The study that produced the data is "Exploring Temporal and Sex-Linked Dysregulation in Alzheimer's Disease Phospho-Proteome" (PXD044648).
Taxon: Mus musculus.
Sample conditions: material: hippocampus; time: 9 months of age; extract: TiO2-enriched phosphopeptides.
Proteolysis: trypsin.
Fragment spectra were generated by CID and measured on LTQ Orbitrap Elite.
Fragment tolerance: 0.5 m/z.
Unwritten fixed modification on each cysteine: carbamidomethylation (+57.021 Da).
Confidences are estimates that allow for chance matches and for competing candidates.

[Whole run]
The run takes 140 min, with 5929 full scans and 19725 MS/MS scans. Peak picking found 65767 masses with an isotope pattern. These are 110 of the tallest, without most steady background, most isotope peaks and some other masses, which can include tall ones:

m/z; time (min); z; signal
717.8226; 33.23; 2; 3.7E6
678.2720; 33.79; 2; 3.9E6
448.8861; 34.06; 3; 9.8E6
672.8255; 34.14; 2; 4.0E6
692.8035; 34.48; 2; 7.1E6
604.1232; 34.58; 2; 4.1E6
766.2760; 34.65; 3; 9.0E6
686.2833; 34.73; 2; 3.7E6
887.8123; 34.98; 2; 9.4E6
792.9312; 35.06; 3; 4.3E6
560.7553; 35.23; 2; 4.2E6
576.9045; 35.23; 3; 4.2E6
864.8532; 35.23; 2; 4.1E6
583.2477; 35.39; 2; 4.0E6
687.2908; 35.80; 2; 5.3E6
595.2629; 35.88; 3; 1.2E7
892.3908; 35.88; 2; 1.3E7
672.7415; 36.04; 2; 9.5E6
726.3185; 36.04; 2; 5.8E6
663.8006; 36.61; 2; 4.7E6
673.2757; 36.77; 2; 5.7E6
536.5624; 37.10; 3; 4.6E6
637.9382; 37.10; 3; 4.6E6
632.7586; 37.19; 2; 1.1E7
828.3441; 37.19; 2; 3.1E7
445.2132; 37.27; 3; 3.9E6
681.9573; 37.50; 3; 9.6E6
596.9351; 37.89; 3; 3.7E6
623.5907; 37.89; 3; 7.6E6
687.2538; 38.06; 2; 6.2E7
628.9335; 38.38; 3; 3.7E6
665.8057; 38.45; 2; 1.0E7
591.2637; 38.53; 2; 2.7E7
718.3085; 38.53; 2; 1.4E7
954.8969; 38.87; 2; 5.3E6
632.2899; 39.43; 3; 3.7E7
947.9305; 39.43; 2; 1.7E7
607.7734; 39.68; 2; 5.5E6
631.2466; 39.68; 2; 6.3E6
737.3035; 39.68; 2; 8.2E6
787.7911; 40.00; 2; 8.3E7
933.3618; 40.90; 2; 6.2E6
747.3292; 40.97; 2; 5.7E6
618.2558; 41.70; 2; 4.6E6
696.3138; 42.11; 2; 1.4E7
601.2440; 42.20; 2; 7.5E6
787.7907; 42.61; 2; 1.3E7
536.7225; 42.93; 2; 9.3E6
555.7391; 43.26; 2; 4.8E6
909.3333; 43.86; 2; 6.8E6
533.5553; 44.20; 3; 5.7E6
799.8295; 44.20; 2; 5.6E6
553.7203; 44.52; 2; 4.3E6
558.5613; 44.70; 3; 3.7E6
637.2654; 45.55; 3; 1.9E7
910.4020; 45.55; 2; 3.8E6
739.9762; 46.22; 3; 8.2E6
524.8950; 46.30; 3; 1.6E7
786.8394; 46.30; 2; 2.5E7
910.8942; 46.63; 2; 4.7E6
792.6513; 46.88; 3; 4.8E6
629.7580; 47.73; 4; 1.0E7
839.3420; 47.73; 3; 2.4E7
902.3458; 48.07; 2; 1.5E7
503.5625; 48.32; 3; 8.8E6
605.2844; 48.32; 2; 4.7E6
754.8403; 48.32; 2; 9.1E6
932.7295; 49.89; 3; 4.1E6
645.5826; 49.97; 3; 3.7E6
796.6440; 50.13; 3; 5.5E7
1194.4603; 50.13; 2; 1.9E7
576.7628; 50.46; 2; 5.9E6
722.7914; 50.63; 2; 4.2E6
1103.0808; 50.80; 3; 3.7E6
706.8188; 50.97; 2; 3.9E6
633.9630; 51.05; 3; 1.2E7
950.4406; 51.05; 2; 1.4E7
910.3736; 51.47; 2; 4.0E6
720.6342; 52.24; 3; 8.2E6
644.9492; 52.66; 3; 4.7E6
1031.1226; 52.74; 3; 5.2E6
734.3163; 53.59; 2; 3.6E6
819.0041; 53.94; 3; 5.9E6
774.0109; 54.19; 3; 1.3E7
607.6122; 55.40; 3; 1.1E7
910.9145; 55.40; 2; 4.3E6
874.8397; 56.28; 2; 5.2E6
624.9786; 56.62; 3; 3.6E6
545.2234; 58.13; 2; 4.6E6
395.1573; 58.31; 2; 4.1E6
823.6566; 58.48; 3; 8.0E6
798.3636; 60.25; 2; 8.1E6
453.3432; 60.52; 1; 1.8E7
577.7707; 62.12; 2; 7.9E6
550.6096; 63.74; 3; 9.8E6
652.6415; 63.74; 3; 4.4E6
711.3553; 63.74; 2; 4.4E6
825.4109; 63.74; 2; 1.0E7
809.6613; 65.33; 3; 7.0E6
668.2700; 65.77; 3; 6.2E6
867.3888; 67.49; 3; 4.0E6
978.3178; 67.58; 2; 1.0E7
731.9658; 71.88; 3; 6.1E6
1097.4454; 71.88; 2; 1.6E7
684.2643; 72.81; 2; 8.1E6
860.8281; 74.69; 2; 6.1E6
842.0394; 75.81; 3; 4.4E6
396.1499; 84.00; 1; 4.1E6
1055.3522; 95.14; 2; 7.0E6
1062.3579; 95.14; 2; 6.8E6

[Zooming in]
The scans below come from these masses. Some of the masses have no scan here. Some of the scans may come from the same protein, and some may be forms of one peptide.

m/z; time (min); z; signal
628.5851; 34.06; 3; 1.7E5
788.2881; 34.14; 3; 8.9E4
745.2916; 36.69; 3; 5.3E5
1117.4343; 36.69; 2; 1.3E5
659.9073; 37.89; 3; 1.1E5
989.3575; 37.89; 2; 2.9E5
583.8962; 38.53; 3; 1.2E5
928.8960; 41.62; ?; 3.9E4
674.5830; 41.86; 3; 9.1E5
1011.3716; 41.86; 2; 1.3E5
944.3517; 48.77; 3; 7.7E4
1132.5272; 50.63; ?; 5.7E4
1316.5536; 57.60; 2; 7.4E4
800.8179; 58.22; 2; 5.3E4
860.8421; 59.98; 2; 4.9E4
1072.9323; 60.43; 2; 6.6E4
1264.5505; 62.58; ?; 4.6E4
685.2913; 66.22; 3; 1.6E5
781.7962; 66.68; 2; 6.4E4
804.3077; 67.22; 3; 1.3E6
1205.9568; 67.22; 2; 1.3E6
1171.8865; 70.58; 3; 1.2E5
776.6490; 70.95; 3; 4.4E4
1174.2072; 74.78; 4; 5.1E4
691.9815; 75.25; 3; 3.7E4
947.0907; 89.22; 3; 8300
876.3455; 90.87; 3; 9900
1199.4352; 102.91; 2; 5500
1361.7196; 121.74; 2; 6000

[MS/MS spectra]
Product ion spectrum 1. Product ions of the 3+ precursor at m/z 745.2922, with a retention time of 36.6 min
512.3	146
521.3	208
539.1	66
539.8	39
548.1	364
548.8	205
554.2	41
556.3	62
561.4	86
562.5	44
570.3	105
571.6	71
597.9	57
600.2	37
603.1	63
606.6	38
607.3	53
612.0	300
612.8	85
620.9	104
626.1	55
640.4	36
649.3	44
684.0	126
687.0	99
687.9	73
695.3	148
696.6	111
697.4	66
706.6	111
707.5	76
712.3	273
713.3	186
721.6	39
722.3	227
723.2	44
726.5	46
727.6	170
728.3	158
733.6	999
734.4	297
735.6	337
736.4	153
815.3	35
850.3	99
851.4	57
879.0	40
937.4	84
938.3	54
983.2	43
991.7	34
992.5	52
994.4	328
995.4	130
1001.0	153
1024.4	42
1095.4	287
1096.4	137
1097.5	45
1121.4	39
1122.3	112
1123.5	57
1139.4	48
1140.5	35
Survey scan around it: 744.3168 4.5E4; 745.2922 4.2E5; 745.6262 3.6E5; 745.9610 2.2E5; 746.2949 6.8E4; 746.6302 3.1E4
Peptide call: QKS(ph)DAEEDGVTGSQDEEDSK - 99%
From: Calnexin (Canx, P35564)
Explained peaks: 607.3 y(5), 722.3 y(6), 850.3 y(7), 937.4 y(8), 994.4 y(9), 1095.4 y(10), 548.1 y(10) 2+, 597.9 y(11) 2+, 539.1 b(4), 983.2 b(8), 1139.4 b(10), 570.3 b(10) 2+, 620.9 b(11) 2+, 649.3 b(12) 2+, 879.0 b(16) 2+, 1001.0 b(18) 2+, 561.4 b(10)-H2O 2+, 571.6 b(11)-H3PO4 2+, 612.0 b(11)-H2O 2+, 600.2 b(12)-H3PO4 2+, 684.0 y(13) 2+ or b(13)-H2O 2+, 723.2 y(6) iso1, 851.4 y(7) iso1, 938.3 y(8) iso1, 1096.4 y(10) iso1, 1140.5 b(10) iso1

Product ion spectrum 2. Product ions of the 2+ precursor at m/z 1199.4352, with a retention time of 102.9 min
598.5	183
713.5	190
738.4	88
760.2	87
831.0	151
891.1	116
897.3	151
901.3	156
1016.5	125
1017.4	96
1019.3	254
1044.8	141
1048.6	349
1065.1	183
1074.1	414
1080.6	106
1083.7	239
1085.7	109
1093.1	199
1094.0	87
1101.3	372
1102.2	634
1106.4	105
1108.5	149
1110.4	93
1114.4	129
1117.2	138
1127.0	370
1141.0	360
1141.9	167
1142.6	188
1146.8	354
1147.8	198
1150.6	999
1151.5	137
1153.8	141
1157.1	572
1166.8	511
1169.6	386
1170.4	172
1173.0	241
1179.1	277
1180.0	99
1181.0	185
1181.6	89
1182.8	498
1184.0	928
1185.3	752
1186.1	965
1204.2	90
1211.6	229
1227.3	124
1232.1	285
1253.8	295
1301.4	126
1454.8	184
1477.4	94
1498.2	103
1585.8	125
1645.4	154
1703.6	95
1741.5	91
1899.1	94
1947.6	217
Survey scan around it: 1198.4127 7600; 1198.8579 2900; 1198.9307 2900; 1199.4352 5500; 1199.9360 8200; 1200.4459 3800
Peptide call: DLFELDS(ph)S(ph)EGEDSTDFFER - 90%
From: Nucleolar complex protein 2 homolog (Noc2l, Q9WV70)
Explained peaks: 598.5 y(4), 713.5 y(5), 901.3 y(7), 1016.5 y(8), 891.1 y(14) 2+, 1085.7 y(17) 2+, 1947.6 b(16), 1093.1 y(18)-H3PO4 2+, 1150.6 precursor-H3PO4 2+, 1017.4 y(8) iso1

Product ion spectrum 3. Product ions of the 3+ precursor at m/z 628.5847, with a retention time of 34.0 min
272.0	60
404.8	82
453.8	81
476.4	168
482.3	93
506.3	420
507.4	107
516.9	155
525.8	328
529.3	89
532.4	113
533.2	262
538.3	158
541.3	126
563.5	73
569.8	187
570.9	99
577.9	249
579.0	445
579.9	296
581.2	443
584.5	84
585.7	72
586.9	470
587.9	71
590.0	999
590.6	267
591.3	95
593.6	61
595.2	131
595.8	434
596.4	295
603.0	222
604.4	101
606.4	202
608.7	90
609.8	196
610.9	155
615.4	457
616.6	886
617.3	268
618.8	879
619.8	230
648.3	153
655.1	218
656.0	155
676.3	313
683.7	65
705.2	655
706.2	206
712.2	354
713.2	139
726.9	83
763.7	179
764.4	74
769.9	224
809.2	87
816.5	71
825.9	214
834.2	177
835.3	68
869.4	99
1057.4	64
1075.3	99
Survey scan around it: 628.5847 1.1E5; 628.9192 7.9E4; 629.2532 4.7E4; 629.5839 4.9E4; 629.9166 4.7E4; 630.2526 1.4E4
Peptide call: RDS(ph)SEGPPGSEGDGGGQSK - 70%; or RDSS(ph)EGPPGSEGDGGGQSK - 30%
The fragments leave the site open.
From: SNF-related serine/threonine-protein kinase (Snrk, Q8VDU5)
Explained peaks (top candidate): 533.2 y(6), 648.3 y(7), 705.2 y(8), 834.2 y(9), 1075.3 y(12), 538.3 y(12) 2+, 586.9 y(13) 2+, 615.4 y(14) 2+, 272.0 b(2), 655.1 b(5), 712.2 b(6), 809.2 b(7), 453.8 b(8) 2+, 482.3 b(9) 2+, 525.8 b(10) 2+, 590.0 b(11) 2+, 618.8 b(12) 2+, 676.3 b(13) 2+, 825.9 b(17) 2+, 869.4 b(18) 2+, 1057.4 y(12)-H2O, 404.8 b(8)-H3PO4 2+, 541.3 b(11)-H3PO4 2+, 581.2 b(11)-H2O 2+, 569.8 b(12)-H3PO4 2+, 609.8 b(12)-H2O 2+, 595.8 precursor-H3PO4 3+, 706.2 y(8) iso1, 713.2 b(6) iso1, 835.3 y(9) iso1

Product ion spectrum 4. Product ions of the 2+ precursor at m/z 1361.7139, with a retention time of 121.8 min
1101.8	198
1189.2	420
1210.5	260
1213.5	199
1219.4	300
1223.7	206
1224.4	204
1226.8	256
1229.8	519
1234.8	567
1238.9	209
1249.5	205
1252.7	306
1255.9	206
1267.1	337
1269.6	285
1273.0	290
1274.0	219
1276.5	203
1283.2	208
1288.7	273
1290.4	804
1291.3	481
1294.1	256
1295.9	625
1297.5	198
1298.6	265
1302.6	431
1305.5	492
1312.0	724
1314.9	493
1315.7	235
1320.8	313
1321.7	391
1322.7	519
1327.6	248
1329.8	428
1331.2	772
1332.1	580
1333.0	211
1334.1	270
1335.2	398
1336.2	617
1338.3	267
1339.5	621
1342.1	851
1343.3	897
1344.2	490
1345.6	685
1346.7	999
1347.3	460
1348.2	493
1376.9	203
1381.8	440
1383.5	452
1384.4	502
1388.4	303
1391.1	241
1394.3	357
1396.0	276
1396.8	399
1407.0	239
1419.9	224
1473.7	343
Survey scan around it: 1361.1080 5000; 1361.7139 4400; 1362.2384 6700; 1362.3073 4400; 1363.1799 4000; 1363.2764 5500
Peptide call: no confident match

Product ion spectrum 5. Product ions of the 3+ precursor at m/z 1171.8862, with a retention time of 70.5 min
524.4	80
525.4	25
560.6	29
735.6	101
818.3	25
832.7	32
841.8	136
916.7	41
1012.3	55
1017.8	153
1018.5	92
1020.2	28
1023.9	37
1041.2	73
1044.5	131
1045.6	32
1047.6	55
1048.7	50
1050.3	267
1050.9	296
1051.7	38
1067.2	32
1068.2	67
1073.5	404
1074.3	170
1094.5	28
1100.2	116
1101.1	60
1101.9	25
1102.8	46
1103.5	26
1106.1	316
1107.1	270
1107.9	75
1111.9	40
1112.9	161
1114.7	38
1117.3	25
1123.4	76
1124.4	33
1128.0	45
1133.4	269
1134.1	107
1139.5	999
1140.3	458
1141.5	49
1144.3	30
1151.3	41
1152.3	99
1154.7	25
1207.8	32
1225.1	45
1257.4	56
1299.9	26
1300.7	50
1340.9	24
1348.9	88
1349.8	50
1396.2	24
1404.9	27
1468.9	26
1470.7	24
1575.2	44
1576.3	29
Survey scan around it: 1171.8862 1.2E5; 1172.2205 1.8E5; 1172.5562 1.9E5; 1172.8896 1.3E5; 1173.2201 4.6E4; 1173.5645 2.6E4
Peptide call: TPS(ph)PPEEPSPLPS(ph)PTASPNHTLAPASPAPVRPR selected as M+1 - 20%; or TPS(ph)PPEEPSPLPSPTAS(ph)PNHTLAPASPAPVRPR selected as M+1 - 20%; or T(ph)PSPPEEPSPLPSPTAS(ph)PNHTLAPASPAPVRPR selected as M+1 - 10%; or T(ph)PSPPEEPSPLPS(ph)PTASPNHTLAPASPAPVRPR selected as M+1 - 10%; or another sequence or form - 40%
The fragments leave the site open.
From: Amphiphysin (Amph, Q7TQF7), if the peptide is right
Explained peaks (top candidate): 1047.6 y(10), 524.4 y(10) 2+, 1151.3 y(22) 2+, 1017.8 y(29) 3+, 1050.3 y(30) 3+, 818.3 b(7), 1396.2 b(28)-H3PO4 2+, 735.6 y(14) 2+ or y(21) 3+

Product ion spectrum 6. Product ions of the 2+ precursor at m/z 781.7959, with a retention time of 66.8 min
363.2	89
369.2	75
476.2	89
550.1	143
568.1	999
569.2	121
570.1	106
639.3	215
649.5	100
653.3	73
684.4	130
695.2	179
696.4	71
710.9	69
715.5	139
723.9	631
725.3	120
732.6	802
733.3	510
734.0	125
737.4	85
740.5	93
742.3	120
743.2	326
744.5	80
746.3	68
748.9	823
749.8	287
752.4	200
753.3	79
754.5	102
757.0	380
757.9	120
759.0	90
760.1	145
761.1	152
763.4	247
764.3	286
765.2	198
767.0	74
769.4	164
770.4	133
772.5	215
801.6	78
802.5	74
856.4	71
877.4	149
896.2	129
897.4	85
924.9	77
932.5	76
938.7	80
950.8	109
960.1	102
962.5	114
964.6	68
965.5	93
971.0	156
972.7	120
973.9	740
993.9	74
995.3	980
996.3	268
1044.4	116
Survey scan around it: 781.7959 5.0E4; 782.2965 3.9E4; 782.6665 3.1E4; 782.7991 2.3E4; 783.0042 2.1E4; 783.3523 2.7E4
Peptide call: (ac)-MDETS(ph)PLVS(ph)PER - 70%; or (ac)-MDET(ph)SPLVS(ph)PER - 20%
The fragments leave the site open.
From: Phosphatidylinositol 4-kinase type 2-alpha (Pi4k2a, Q2TBE6)
Explained peaks (top candidate): 568.1 y(4), 877.4 y(7), 1044.4 y(8), 695.2 y(11) 2+, 896.2 b(7), 995.3 b(8), 550.1 y(4)-H2O, 732.6 precursor-H3PO4 2+, 996.3 b(8) iso1

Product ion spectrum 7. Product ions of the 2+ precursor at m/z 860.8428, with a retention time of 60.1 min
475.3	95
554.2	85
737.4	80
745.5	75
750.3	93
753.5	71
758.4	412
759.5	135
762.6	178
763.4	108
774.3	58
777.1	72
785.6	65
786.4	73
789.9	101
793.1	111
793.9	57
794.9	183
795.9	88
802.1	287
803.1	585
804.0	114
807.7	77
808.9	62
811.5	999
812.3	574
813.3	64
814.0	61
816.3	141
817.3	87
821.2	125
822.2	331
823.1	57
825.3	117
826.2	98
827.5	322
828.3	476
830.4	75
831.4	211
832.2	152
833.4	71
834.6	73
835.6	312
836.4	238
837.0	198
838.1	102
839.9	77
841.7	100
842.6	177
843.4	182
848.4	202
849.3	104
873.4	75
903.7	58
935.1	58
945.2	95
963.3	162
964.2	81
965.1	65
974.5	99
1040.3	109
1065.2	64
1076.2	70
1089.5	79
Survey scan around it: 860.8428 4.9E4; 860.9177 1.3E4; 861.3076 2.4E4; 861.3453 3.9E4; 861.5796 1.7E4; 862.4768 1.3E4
Peptide call: MS(ph)DSMDTDPSVLGASK - 45%; or MSDS(ph)MDTDPSVLGASK - 45%
The fragments leave the site open.
From: Ras-related protein Rab-3B (Rab3b, Q9CZT8)
Explained peaks (top candidate): 475.3 y(5), 758.4 y(8), 873.4 y(9), 974.5 y(10), 1089.5 y(11), 848.4 b(7), 963.3 b(8), 750.3 b(7)-H3PO4, 830.4 b(7)-H2O, 945.2 b(8)-H2O, 811.5 precursor-H3PO4 2+, 759.5 y(8) iso1, 849.3 b(7) iso1, 964.2 b(8) iso1

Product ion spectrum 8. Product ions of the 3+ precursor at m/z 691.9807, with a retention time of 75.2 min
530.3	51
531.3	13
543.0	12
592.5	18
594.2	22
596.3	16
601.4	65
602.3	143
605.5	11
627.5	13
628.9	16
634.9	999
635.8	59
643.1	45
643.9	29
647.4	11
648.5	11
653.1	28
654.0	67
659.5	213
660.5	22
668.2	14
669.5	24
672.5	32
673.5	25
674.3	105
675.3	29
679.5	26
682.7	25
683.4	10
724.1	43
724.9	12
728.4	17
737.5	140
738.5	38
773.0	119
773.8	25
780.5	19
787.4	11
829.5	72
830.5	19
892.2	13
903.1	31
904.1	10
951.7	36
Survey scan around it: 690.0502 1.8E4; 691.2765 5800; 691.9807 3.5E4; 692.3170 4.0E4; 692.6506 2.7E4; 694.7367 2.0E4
Peptide call: GDPFLAS(ph)PTS(ph)DREIIAPK - 55%; or GDPFLAS(ph)PT(ph)SDREIIAPK - 30%; or another sequence or form - 15%
The fragments leave the site open.
From: Voltage-gated inwardly rectifying potassium channel KCNH2 (Kcnh2, O35219)
Explained peaks (top candidate): 737.5 y(12) 2+, 773.0 y(13) 2+, 829.5 y(14) 2+, 951.7 y(16) 2+, 634.9 y(16) 3+, 530.3 b(5), 601.4 b(6), 724.1 y(13)-H3PO4 2+, 602.3 y(15) 3+ or y(16)-H3PO4 3+, 659.5 precursor-H3PO4 3+, 531.3 b(5) iso1

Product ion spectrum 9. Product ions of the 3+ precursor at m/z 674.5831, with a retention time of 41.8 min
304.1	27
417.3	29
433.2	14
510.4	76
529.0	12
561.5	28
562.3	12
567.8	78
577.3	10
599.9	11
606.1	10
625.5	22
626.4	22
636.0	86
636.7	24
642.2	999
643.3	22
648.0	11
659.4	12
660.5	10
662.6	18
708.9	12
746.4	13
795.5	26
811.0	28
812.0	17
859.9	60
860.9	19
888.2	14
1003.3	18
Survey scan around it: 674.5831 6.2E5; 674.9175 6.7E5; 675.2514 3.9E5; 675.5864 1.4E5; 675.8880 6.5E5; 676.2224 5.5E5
Peptide call: (pyro)-QLDHES(ph)DDADREDEER - 90%
From: DmX-like protein 2 (Dmxl2, Q8BPN8)
Explained peaks: 304.1 y(2), 510.4 y(8) 2+, 567.8 y(9) 2+, 625.5 y(10) 2+, 561.5 y(13) 3+, 1003.3 b(8), 795.5 b(13) 2+, 859.9 b(14) 2+, 811.0 b(14)-H3PO4 2+, 642.2 precursor-H3PO4 3+

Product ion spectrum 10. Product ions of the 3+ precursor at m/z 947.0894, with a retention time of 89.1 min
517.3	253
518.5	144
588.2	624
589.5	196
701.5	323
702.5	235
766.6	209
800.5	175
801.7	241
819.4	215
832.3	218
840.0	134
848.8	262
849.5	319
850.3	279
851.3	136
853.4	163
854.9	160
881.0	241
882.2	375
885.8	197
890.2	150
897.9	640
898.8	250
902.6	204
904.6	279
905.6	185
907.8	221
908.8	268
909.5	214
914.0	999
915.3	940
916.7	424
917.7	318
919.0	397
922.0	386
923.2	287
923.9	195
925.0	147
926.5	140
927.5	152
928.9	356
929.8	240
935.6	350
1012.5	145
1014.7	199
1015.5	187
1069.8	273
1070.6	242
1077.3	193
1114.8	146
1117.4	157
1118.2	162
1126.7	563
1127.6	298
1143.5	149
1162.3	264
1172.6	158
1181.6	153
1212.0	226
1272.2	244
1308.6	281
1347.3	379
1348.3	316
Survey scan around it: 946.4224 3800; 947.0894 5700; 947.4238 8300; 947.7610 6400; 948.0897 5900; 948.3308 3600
Peptide call: ALLT(ph)PQDEECADGDTEVDVIAEQLK - 99%
From: DmX-like protein 2 (Dmxl2, Q8BPN8)
Explained peaks: 517.3 y(4), 588.2 y(5), 701.5 y(6), 800.5 y(7), 915.3 y(8), 1014.7 y(9), 1143.5 y(10), 766.6 y(14) 2+, 882.2 y(16) 2+, 819.4 b(7), 1308.6 b(11), 848.8 b(15) 2+, 1126.7 b(20) 2+, 1162.3 b(21) 2+, 1347.3 b(24) 2+, 840.0 b(15)-H2O 2+, 1077.3 b(9) or b(20)-H3PO4 2+

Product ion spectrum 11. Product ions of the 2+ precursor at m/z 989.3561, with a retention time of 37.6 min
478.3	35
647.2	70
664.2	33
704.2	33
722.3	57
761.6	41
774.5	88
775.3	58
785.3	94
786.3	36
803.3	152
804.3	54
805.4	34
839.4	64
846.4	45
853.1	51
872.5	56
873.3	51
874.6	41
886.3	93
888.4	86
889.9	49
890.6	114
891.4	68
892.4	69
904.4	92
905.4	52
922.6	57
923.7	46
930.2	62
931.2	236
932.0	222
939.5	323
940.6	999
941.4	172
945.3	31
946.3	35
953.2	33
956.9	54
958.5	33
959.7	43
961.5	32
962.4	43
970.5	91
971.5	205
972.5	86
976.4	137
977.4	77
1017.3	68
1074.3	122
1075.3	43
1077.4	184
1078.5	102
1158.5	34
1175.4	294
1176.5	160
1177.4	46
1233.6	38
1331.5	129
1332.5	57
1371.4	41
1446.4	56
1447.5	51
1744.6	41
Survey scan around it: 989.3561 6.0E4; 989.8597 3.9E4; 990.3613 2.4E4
Peptide call: SDAEEDGVTGS(ph)QDEEDSK - 90%; or SDAEEDGVTGSQDEEDS(ph)K - 5%
The fragments leave the site open.
From: Calnexin (Canx, P35564)
Explained peaks (top candidate): 478.3 y(4), 722.3 y(6), 1017.3 y(8), 1074.3 y(9), 1175.4 y(10), 1331.5 y(12), 1446.4 y(13), 888.4 y(16) 2+, 647.2 b(6), 704.2 b(7), 803.3 b(8), 904.4 b(9), 961.5 b(10), 1371.4 b(13), 1744.6 b(16), 976.4 y(9)-H3PO4, 1077.4 y(10)-H3PO4, 1233.6 y(12)-H3PO4, 839.4 y(16)-H3PO4 2+, 785.3 b(8)-H2O, 886.3 b(9)-H2O, 1158.5 b(12)-H3PO4, 940.6 precursor-H3PO4 2+, 786.3 b(8)-H2O iso1, 804.3 b(8) iso1, 905.4 b(9) iso1, 977.4 y(9)-H3PO4 iso1, 1075.3 y(9) iso1, 1078.5 y(10)-H3PO4 iso1, 1332.5 y(12) iso1, 1447.5 y(13) iso1

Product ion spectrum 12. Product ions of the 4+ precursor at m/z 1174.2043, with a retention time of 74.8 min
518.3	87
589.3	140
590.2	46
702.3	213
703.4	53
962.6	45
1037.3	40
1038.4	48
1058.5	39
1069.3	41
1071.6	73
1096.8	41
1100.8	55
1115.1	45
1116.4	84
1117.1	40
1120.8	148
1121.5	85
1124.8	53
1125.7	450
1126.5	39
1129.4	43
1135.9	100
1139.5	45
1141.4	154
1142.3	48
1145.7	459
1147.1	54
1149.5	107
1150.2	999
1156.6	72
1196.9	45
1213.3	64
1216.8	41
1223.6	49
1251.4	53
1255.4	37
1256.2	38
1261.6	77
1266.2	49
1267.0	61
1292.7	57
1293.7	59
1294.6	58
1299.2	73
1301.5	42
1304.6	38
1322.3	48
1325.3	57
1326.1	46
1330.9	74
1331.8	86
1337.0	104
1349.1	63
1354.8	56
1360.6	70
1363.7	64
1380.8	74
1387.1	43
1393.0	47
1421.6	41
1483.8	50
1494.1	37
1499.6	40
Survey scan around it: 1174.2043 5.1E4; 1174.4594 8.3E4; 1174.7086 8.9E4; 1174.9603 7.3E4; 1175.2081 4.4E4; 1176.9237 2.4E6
Peptide call: T(ph)PEELEDDSDFEQEDYDVRS(ph)RTS(ph)VQT(ph)EDDQLIAGQSAR - 10%; or T(ph)PEELEDDS(ph)DFEQEDYDVRS(ph)RTS(ph)VQTEDDQLIAGQSAR - 10%; or T(ph)PEELEDDSDFEQEDYDVRS(ph)RT(ph)S(ph)VQTEDDQLIAGQSAR - 5%; or T(ph)PEELEDDS(ph)DFEQEDY(ph)DVRSRTS(ph)VQTEDDQLIAGQSAR - 5%; or another sequence or form - 70%
The fragments leave the site open.
From: Catenin alpha-2 (Ctnna2, Q61301), if the peptide is right
Explained peaks (top candidate): 518.3 y(5), 589.3 y(6), 702.3 y(7), 1058.5 y(10), 1337.0 y(22) 2+, 1331.8 b(31) 3+, 590.2 y(6) iso1, 703.4 y(7) iso1

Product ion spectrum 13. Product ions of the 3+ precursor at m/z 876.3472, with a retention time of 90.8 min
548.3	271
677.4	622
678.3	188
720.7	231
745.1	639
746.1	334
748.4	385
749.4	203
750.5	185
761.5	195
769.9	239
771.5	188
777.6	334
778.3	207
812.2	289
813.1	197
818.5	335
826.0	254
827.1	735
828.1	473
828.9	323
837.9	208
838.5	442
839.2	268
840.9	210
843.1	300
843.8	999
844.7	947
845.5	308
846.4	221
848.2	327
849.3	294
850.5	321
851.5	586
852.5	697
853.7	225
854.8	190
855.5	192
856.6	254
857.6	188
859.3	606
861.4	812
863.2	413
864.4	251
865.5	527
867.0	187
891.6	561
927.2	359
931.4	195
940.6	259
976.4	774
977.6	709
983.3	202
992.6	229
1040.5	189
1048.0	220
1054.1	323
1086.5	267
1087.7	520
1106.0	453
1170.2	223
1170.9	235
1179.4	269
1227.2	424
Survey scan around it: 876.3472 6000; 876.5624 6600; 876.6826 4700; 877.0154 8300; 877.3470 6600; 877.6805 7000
Peptide call: EDIS(ph)RDT(ph)EGMDEIDLAEMELR - 99%
From: Plasma membrane calcium-transporting ATPase 4 (Atp2b4, Q6Q477)
Explained peaks: 548.3 y(4), 677.4 y(5), 748.4 y(6), 861.4 y(7), 976.4 y(8), 826.0 y(14) 2+, 769.9 b(12) 2+, 940.6 b(15) 2+, 1040.5 b(17) 2+, 1106.0 b(18) 2+, 1170.9 b(19) 2+, 1227.2 b(20) 2+, 1086.5 y(18)-H3PO4 2+, 778.3 b(6)-H2O, 720.7 b(12)-H3PO4 2+, 891.6 b(15)-H3PO4 2+, 931.4 b(15)-H2O 2+, 843.8 precursor-H3PO4 3+, 678.3 y(5) iso1, 749.4 y(6) iso1

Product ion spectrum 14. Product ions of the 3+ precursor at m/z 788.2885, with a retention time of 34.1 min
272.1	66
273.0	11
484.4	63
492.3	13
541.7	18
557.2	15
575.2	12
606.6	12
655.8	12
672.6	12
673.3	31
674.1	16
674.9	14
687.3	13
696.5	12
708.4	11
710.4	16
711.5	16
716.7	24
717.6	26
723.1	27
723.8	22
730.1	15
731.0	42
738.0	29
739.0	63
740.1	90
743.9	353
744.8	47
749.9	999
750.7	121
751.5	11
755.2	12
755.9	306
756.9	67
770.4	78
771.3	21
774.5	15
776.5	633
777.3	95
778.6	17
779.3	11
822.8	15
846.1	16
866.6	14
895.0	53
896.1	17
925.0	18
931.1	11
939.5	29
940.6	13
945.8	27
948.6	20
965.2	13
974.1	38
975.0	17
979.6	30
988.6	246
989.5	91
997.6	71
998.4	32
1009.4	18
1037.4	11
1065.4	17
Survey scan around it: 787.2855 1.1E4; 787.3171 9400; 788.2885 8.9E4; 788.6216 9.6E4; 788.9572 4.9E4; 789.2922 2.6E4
Peptide call: ESEAGTGSS(ph)EHEDGEREGS(ph)PR - 75%; or ESEAGTGS(ph)SEHEDGEREGS(ph)PR - 20%
The fragments leave the site open.
From: DmX-like protein 2 (Dmxl2, Q8BPN8)
Explained peaks (top candidate): 272.1 y(2), 484.4 y(8) 2+, 895.0 y(15) 2+, 974.1 y(17) 2+, 997.6 b(19)-H3PO4 2+, 755.9 precursor-H3PO4 3+

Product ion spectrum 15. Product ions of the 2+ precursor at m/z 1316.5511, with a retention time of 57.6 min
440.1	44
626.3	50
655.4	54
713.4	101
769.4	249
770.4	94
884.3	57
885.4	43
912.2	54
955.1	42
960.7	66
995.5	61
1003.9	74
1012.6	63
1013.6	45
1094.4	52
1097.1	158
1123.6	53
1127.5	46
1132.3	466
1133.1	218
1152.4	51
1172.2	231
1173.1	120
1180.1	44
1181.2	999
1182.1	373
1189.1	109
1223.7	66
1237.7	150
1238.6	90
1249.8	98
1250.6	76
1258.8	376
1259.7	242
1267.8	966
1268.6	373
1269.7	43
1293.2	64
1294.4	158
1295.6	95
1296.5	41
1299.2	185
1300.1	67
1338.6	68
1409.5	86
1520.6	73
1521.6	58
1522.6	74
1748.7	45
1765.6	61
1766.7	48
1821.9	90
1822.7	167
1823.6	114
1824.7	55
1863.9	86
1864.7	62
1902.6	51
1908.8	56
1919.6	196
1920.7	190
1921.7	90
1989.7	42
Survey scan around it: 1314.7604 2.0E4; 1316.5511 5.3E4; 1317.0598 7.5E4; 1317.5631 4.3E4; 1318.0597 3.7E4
Peptide call: SALPAADSPGNLEDS(ph)DQDGGPENPAK - 99%
From: Paraneoplastic antigen-like protein 8A (Pnma8a, Q80VM8)
Explained peaks: 655.4 y(6), 769.4 y(8), 884.3 y(9), 1127.5 y(11), 1294.4 y(12), 1409.5 y(13), 1822.7 y(17), 1919.6 y(18), 1003.9 y(19) 2+, 1097.1 y(21) 2+, 1181.2 y(23) 2+, 1237.7 y(24) 2+, 440.1 b(5), 626.3 b(7), 713.4 b(8), 1094.4 b(12), 1223.7 b(13), 1338.6 b(14), 1863.9 b(18), 1520.6 y(14)-H2O, 1821.9 y(18)-H3PO4, 1908.8 y(19)-H3PO4, 1989.7 y(19)-NH3, 955.1 y(19)-H3PO4 2+, 1172.2 y(23)-H2O 2+, 1522.6 b(16)-H3PO4, 1132.3 y(22) 2+ or y(23)-H3PO4 2+, 1267.8 precursor-H3PO4 2+, 770.4 y(8) iso1, 1295.6 y(12) iso1, 1521.6 y(14)-H2O iso1, 1823.6 y(17) iso1, 1864.7 b(18) iso1

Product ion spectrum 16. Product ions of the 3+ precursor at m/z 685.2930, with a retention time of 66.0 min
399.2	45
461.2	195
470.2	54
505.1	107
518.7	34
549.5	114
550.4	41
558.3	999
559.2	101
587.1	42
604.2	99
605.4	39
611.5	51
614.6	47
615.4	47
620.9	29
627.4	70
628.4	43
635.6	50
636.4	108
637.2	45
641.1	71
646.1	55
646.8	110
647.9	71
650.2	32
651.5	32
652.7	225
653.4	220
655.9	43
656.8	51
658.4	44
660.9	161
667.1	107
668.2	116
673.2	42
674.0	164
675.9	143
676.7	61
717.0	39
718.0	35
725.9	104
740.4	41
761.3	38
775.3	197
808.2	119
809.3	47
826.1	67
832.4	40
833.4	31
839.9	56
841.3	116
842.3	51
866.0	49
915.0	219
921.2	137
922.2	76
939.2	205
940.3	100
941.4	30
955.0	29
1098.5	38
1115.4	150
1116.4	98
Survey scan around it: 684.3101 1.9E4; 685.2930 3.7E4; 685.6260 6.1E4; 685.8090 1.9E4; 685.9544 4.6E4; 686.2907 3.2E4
Peptide call: QNS(ph)EEASLPGEDIVEDNK - 90%
From: Potassium voltage-gated channel subfamily KQT member 2 (Kcnq2, Q9Z351)
Explained peaks: 505.1 y(4), 604.2 y(5), 832.4 y(7), 1115.4 y(10), 558.3 y(10) 2+, 658.4 y(12) 2+, 668.2 b(5), 826.1 b(7), 939.2 b(8), 518.7 b(9) 2+, 725.9 b(13) 2+, 775.3 b(14) 2+, 839.9 b(15) 2+, 641.1 b(6)-H3PO4, 808.2 b(7)-H2O, 841.3 b(8)-H3PO4, 921.2 b(8)-H2O, 652.7 precursor-H3PO4 3+, 605.4 y(5) iso1, 809.3 b(7)-H2O iso1, 842.3 b(8)-H3PO4 iso1, 940.3 b(8) iso1, 1116.4 y(10) iso1

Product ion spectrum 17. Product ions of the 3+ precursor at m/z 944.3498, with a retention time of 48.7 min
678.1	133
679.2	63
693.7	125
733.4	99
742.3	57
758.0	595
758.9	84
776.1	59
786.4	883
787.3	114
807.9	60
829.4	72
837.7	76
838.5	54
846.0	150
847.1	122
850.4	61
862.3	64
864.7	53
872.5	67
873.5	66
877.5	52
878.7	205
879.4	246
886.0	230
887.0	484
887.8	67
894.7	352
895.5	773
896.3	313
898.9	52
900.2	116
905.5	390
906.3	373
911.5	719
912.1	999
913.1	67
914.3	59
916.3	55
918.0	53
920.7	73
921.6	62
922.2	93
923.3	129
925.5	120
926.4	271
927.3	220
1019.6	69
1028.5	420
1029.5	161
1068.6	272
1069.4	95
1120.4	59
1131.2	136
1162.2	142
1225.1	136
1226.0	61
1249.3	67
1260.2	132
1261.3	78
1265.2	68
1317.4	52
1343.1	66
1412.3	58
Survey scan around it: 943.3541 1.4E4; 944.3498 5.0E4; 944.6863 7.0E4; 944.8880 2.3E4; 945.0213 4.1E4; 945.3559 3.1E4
Peptide call: NS(ph)T(ph)PSEPDSGQGPPAEEEEGEEEAAK - 45%; or NST(ph)PS(ph)EPDSGQGPPAEEEEGEEEAAK - 25%; or NS(ph)TPS(ph)EPDSGQGPPAEEEEGEEEAAK - 10%; or another sequence or form - 20%
The fragments leave the site open.
From: Hepatoma-derived growth factor (Hdgf, P51859), if the peptide is right
Explained peaks (top candidate): 733.4 y(7), 862.3 y(8), 1120.4 y(10), 758.0 y(14) 2+, 786.4 y(15) 2+, 850.4 y(16) 2+, 879.4 y(17) 2+, 922.2 y(18) 2+, 1028.5 y(20) 2+, 776.1 b(6), 1260.2 b(11), 1317.4 b(12), 1343.1 b(25) 2+, 678.1 b(6)-H3PO4, 912.1 precursor-H3PO4 3+, 679.2 b(6)-H3PO4 iso1, 1261.3 b(11) iso1

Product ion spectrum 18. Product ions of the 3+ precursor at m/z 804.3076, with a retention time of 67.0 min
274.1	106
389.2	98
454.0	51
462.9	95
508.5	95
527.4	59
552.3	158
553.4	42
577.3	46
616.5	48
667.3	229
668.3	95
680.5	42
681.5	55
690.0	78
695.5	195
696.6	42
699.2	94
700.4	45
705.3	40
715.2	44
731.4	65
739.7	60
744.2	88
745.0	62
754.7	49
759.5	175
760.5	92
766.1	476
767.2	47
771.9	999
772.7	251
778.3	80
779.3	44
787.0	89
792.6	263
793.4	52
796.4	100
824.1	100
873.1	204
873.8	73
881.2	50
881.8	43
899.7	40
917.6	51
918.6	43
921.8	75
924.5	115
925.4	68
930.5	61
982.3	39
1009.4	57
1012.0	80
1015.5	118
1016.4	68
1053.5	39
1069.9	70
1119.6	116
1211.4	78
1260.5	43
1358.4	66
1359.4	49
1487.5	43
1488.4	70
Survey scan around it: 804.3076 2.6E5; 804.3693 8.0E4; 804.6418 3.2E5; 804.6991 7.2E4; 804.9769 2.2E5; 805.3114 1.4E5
Peptide call: T(ph)PEELEDDSDFEQEDYDVR - 85%; or TPEELEDDS(ph)DFEQEDYDVR - 10%
The fragments leave the site open.
From: Catenin alpha-2 (Ctnna2, Q61301)
Explained peaks (top candidate): 274.1 y(2), 389.2 y(3), 667.3 y(5), 796.4 y(6), 924.5 y(7), 462.9 y(7) 2+, 1053.5 y(8), 1009.4 b(8), 1211.4 b(10), 1358.4 b(11), 1487.5 b(12), 744.2 b(12) 2+, 873.1 b(14) 2+, 930.5 b(15) 2+, 1012.0 b(16) 2+, 778.3 y(6)-H2O, 1260.5 b(11)-H3PO4, 695.5 b(12)-H3PO4 2+, 824.1 b(14)-H3PO4 2+, 552.3 y(4) or b(5)-H3PO4, 759.5 y(12) 2+ or b(13)-H3PO4 2+, 771.9 precursor-H3PO4 3+, 668.3 y(5) iso1, 925.4 y(7) iso1, 1359.4 b(11) iso1

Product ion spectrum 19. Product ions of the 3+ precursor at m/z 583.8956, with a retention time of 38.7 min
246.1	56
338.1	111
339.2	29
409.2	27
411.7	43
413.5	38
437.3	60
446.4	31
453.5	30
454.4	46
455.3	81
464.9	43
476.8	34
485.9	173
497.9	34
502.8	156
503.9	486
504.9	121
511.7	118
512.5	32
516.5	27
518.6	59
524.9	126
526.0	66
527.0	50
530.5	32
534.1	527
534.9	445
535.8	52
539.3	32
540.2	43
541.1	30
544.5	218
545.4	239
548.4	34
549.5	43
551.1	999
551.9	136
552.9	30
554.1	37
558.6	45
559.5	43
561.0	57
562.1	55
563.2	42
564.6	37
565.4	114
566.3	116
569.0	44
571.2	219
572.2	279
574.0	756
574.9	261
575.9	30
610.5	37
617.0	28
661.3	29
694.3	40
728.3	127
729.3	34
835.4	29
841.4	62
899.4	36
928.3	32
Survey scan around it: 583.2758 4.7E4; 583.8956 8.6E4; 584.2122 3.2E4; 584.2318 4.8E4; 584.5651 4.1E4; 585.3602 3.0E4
Peptide call: RS(ph)PSADQSLDDS(ph)PSK - 75%; or RSPS(ph)ADQSLDDS(ph)PSK - 20%
The fragments leave the site open.
From: Potassium voltage-gated channel subfamily KQT member 2 (Kcnq2, Q9Z351)
Explained peaks (top candidate): 728.3 y(6), 841.4 y(7), 928.3 y(8), 464.9 y(8) 2+, 694.3 b(6), 455.3 b(8) 2+, 511.7 b(9) 2+, 502.8 b(9)-H2O 2+, 661.3 b(12)-H3PO4 2+, 551.1 precursor-H3PO4 3+, 729.3 y(6) iso1

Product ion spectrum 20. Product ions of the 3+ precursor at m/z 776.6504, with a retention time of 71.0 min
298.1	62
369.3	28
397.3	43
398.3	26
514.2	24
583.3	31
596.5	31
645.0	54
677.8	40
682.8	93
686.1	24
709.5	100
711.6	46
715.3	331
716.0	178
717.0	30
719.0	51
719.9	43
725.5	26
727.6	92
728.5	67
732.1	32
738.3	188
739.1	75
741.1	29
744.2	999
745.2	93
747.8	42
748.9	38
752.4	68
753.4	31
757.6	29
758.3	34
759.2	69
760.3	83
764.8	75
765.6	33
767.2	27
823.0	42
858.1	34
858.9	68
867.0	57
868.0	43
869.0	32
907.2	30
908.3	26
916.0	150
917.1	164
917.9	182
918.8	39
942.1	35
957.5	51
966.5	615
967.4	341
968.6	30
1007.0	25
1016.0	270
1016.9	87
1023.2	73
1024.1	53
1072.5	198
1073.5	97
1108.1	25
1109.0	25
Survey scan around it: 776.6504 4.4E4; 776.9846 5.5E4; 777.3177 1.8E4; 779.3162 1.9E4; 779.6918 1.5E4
Peptide call: LALVTDADS(ph)VAS(ph)AMHGDSHDR - 70%; or LALVTDADSVAS(ph)AMHGDS(ph)HDR - 20%
The fragments leave the site open.
From: Isoform 2 of Mechanosensitive cation channel TMEM63B (Tmem63b, Q3TWI9-2)
Explained peaks (top candidate): 514.2 y(4), 916.0 y(16) 2+, 1016.0 y(18) 2+, 1072.5 y(19) 2+, 715.3 y(19) 3+, 1108.1 y(20) 2+, 298.1 b(3), 397.3 b(4), 583.3 y(11)-H3PO4 2+, 867.0 y(16)-H3PO4 2+, 682.8 y(19)-H3PO4 3+, 709.5 y(19)-H2O 3+, 966.5 y(17) 2+ or b(9), 744.2 precursor-H3PO4 3+

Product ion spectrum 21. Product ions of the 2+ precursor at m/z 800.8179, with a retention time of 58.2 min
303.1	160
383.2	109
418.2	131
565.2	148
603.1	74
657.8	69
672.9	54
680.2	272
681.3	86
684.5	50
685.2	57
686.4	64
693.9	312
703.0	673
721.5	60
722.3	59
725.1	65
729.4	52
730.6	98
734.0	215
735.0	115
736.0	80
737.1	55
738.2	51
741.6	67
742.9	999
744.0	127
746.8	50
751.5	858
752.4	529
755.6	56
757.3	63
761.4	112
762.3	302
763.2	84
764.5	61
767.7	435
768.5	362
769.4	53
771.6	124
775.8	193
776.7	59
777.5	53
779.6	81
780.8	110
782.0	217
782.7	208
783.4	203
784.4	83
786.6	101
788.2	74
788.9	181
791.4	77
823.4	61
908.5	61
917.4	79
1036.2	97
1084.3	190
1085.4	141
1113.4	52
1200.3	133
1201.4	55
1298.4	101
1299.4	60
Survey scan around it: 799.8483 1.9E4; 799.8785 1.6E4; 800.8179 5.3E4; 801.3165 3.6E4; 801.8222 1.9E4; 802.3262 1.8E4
Peptide call: LTSVSS(ph)S(ph)VDFDQR - 50%; or LTSVS(ph)SS(ph)VDFDQR - 25%; or LTSVS(ph)S(ph)SVDFDQR - 20%
The fragments leave the site open.
From: Isoform 2 of Mechanosensitive cation channel TMEM63B (Tmem63b, Q3TWI9-2) (or a close relative)
Explained peaks (top candidate): 303.1 y(2), 418.2 y(3), 565.2 y(4), 680.2 y(5), 1113.4 y(8), 1200.3 y(9), 693.9 y(11) 2+, 1036.2 b(9), 1298.4 b(11), 762.3 y(6)-NH3, 383.2 b(4)-H2O, 823.4 b(8)-H3PO4, 751.5 precursor-H3PO4 2+, 681.3 y(5) iso1, 763.2 y(6)-NH3 iso1

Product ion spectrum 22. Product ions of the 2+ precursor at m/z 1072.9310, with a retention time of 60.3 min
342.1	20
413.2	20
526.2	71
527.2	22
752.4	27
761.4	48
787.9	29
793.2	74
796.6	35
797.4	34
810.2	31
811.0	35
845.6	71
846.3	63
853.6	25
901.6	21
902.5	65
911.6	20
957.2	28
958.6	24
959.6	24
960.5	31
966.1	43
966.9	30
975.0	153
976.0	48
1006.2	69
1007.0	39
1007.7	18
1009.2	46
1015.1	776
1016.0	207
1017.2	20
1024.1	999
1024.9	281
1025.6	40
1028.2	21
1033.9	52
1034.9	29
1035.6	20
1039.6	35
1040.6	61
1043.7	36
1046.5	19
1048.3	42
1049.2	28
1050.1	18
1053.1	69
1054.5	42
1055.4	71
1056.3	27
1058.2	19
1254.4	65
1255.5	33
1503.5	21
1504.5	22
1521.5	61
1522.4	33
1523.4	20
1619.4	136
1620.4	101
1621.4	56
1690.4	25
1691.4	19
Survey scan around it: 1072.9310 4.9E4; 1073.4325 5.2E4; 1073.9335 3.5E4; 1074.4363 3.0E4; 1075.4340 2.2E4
Peptide call: DIILAPESCEGS(ph)PSSAHS(ph)K - 35%; or DIILAPESCEGS(ph)PSS(ph)AHSK - 25%; or DIILAPESCEGS(ph)PS(ph)SAHSK - 20%; or DIILAPESCEGSPSS(ph)AHS(ph)K - 5%
The fragments leave the site open.
From: Lethal(2) giant larvae protein homolog 1 (Llgl1, Q80Y17)
Explained peaks (top candidate): 793.2 y(7), 1619.4 y(14), 810.2 y(14) 2+, 1690.4 y(15), 902.5 y(16) 2+, 1015.1 y(18) 2+, 342.1 b(3), 526.2 b(5), 752.4 b(7), 1048.3 y(10)-H3PO4, 1504.5 y(13)-H2O, 1521.5 y(14)-H3PO4, 1254.4 b(12)-H3PO4, 1024.1 precursor-H3PO4 2+, 527.2 b(5) iso1, 1049.2 y(10)-H3PO4 iso1, 1255.5 b(12)-H3PO4 iso1, 1620.4 y(14) iso1, 1691.4 y(15) iso1

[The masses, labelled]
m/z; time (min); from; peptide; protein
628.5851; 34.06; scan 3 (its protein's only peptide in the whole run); RDS(ph)SEGPPGSEGDGGGQSK (site uncertain); Snrk (rests on one peptide)
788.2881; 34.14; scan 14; ESEAGTGSS(ph)EHEDGEREGS(ph)PR (site uncertain); Dmxl2
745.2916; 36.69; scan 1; QKS(ph)DAEEDGVTGSQDEEDSK; Canx
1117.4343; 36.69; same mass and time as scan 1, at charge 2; QKS(ph)DAEEDGVTGSQDEEDSK; Canx
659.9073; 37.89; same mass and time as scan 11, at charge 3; SDAEEDGVTGS(ph)QDEEDSK (site uncertain); Canx
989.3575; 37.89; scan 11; SDAEEDGVTGS(ph)QDEEDSK (site uncertain); Canx
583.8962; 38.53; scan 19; RS(ph)PSADQSLDDS(ph)PSK (site uncertain); Kcnq2
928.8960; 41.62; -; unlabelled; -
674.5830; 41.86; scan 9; (pyro)-QLDHES(ph)DDADREDEER; Dmxl2
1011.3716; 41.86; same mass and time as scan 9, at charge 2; (pyro)-QLDHES(ph)DDADREDEER; Dmxl2
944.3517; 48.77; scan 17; NS(ph)T(ph)PSEPDSGQGPPAEEEEGEEEAAK (only a guess); Hdgf, if the peptide is right
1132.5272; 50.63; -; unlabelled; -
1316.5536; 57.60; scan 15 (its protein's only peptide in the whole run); SALPAADSPGNLEDS(ph)DQDGGPENPAK; Pnma8a (rests on one peptide)
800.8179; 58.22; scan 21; LTSVSS(ph)S(ph)VDFDQR (site uncertain); Tmem63b (or a close relative)
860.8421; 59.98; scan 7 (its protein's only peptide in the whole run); MS(ph)DSMDTDPSVLGASK (site uncertain); Rab3b (rests on one peptide)
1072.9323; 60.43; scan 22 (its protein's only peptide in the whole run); DIILAPESCEGS(ph)PSSAHS(ph)K (site uncertain); Llgl1 (rests on one peptide)
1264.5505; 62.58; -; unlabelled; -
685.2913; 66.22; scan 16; QNS(ph)EEASLPGEDIVEDNK; Kcnq2
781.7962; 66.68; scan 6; (ac)-MDETS(ph)PLVS(ph)PER (site uncertain); Pi4k2a
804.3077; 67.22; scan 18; T(ph)PEELEDDSDFEQEDYDVR (site uncertain); Ctnna2
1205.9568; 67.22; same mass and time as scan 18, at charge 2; T(ph)PEELEDDSDFEQEDYDVR (site uncertain); Ctnna2
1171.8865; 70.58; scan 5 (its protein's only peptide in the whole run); TPS(ph)PPEEPSPLPS(ph)PTASPNHTLAPASPAPVRPR selected as M+1 (only a guess); Amph, if the peptide is right (rests on one peptide)
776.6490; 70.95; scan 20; LALVTDADS(ph)VAS(ph)AMHGDSHDR (site uncertain); Tmem63b
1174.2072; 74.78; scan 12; T(ph)PEELEDDSDFEQEDYDVRS(ph)RTS(ph)VQT(ph)EDDQLIAGQSAR (only a guess); Ctnna2, if the peptide is right
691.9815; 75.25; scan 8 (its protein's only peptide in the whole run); GDPFLAS(ph)PTS(ph)DREIIAPK (site uncertain); Kcnh2 (rests on one peptide)
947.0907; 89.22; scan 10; ALLT(ph)PQDEECADGDTEVDVIAEQLK; Dmxl2
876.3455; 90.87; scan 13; EDIS(ph)RDT(ph)EGMDEIDLAEMELR; Atp2b4
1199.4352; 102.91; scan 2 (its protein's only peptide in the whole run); DLFELDS(ph)S(ph)EGEDSTDFFER; Noc2l (rests on one peptide)
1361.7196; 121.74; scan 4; unlabelled; -

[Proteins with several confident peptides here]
- Scans 1 and 11: 2 peptides of Calnexin (Canx, P35564). These scans cover residues 551-570 of its 591 residues.
- Scans 9, 10 and 14: 3 peptides of DmX-like protein 2 (Dmxl2, Q8BPN8). These scans cover residues 418-433, 455-475 and 2014-2038 of its 3032 residues.
- Scans 16 and 19: 2 peptides of Potassium voltage-gated channel subfamily KQT member 2 (Kcnq2, Q9Z351). These scans cover residues 437-451 and 477-494 of its 759 residues.
- Scans 20 and 21: 2 peptides of Isoform 2 of Mechanosensitive cation channel TMEM63B (Tmem63b, Q3TWI9-2). These scans cover residues 72-92 and 96-108 of its 819 residues. 1 of the peptides could also come from a close relative.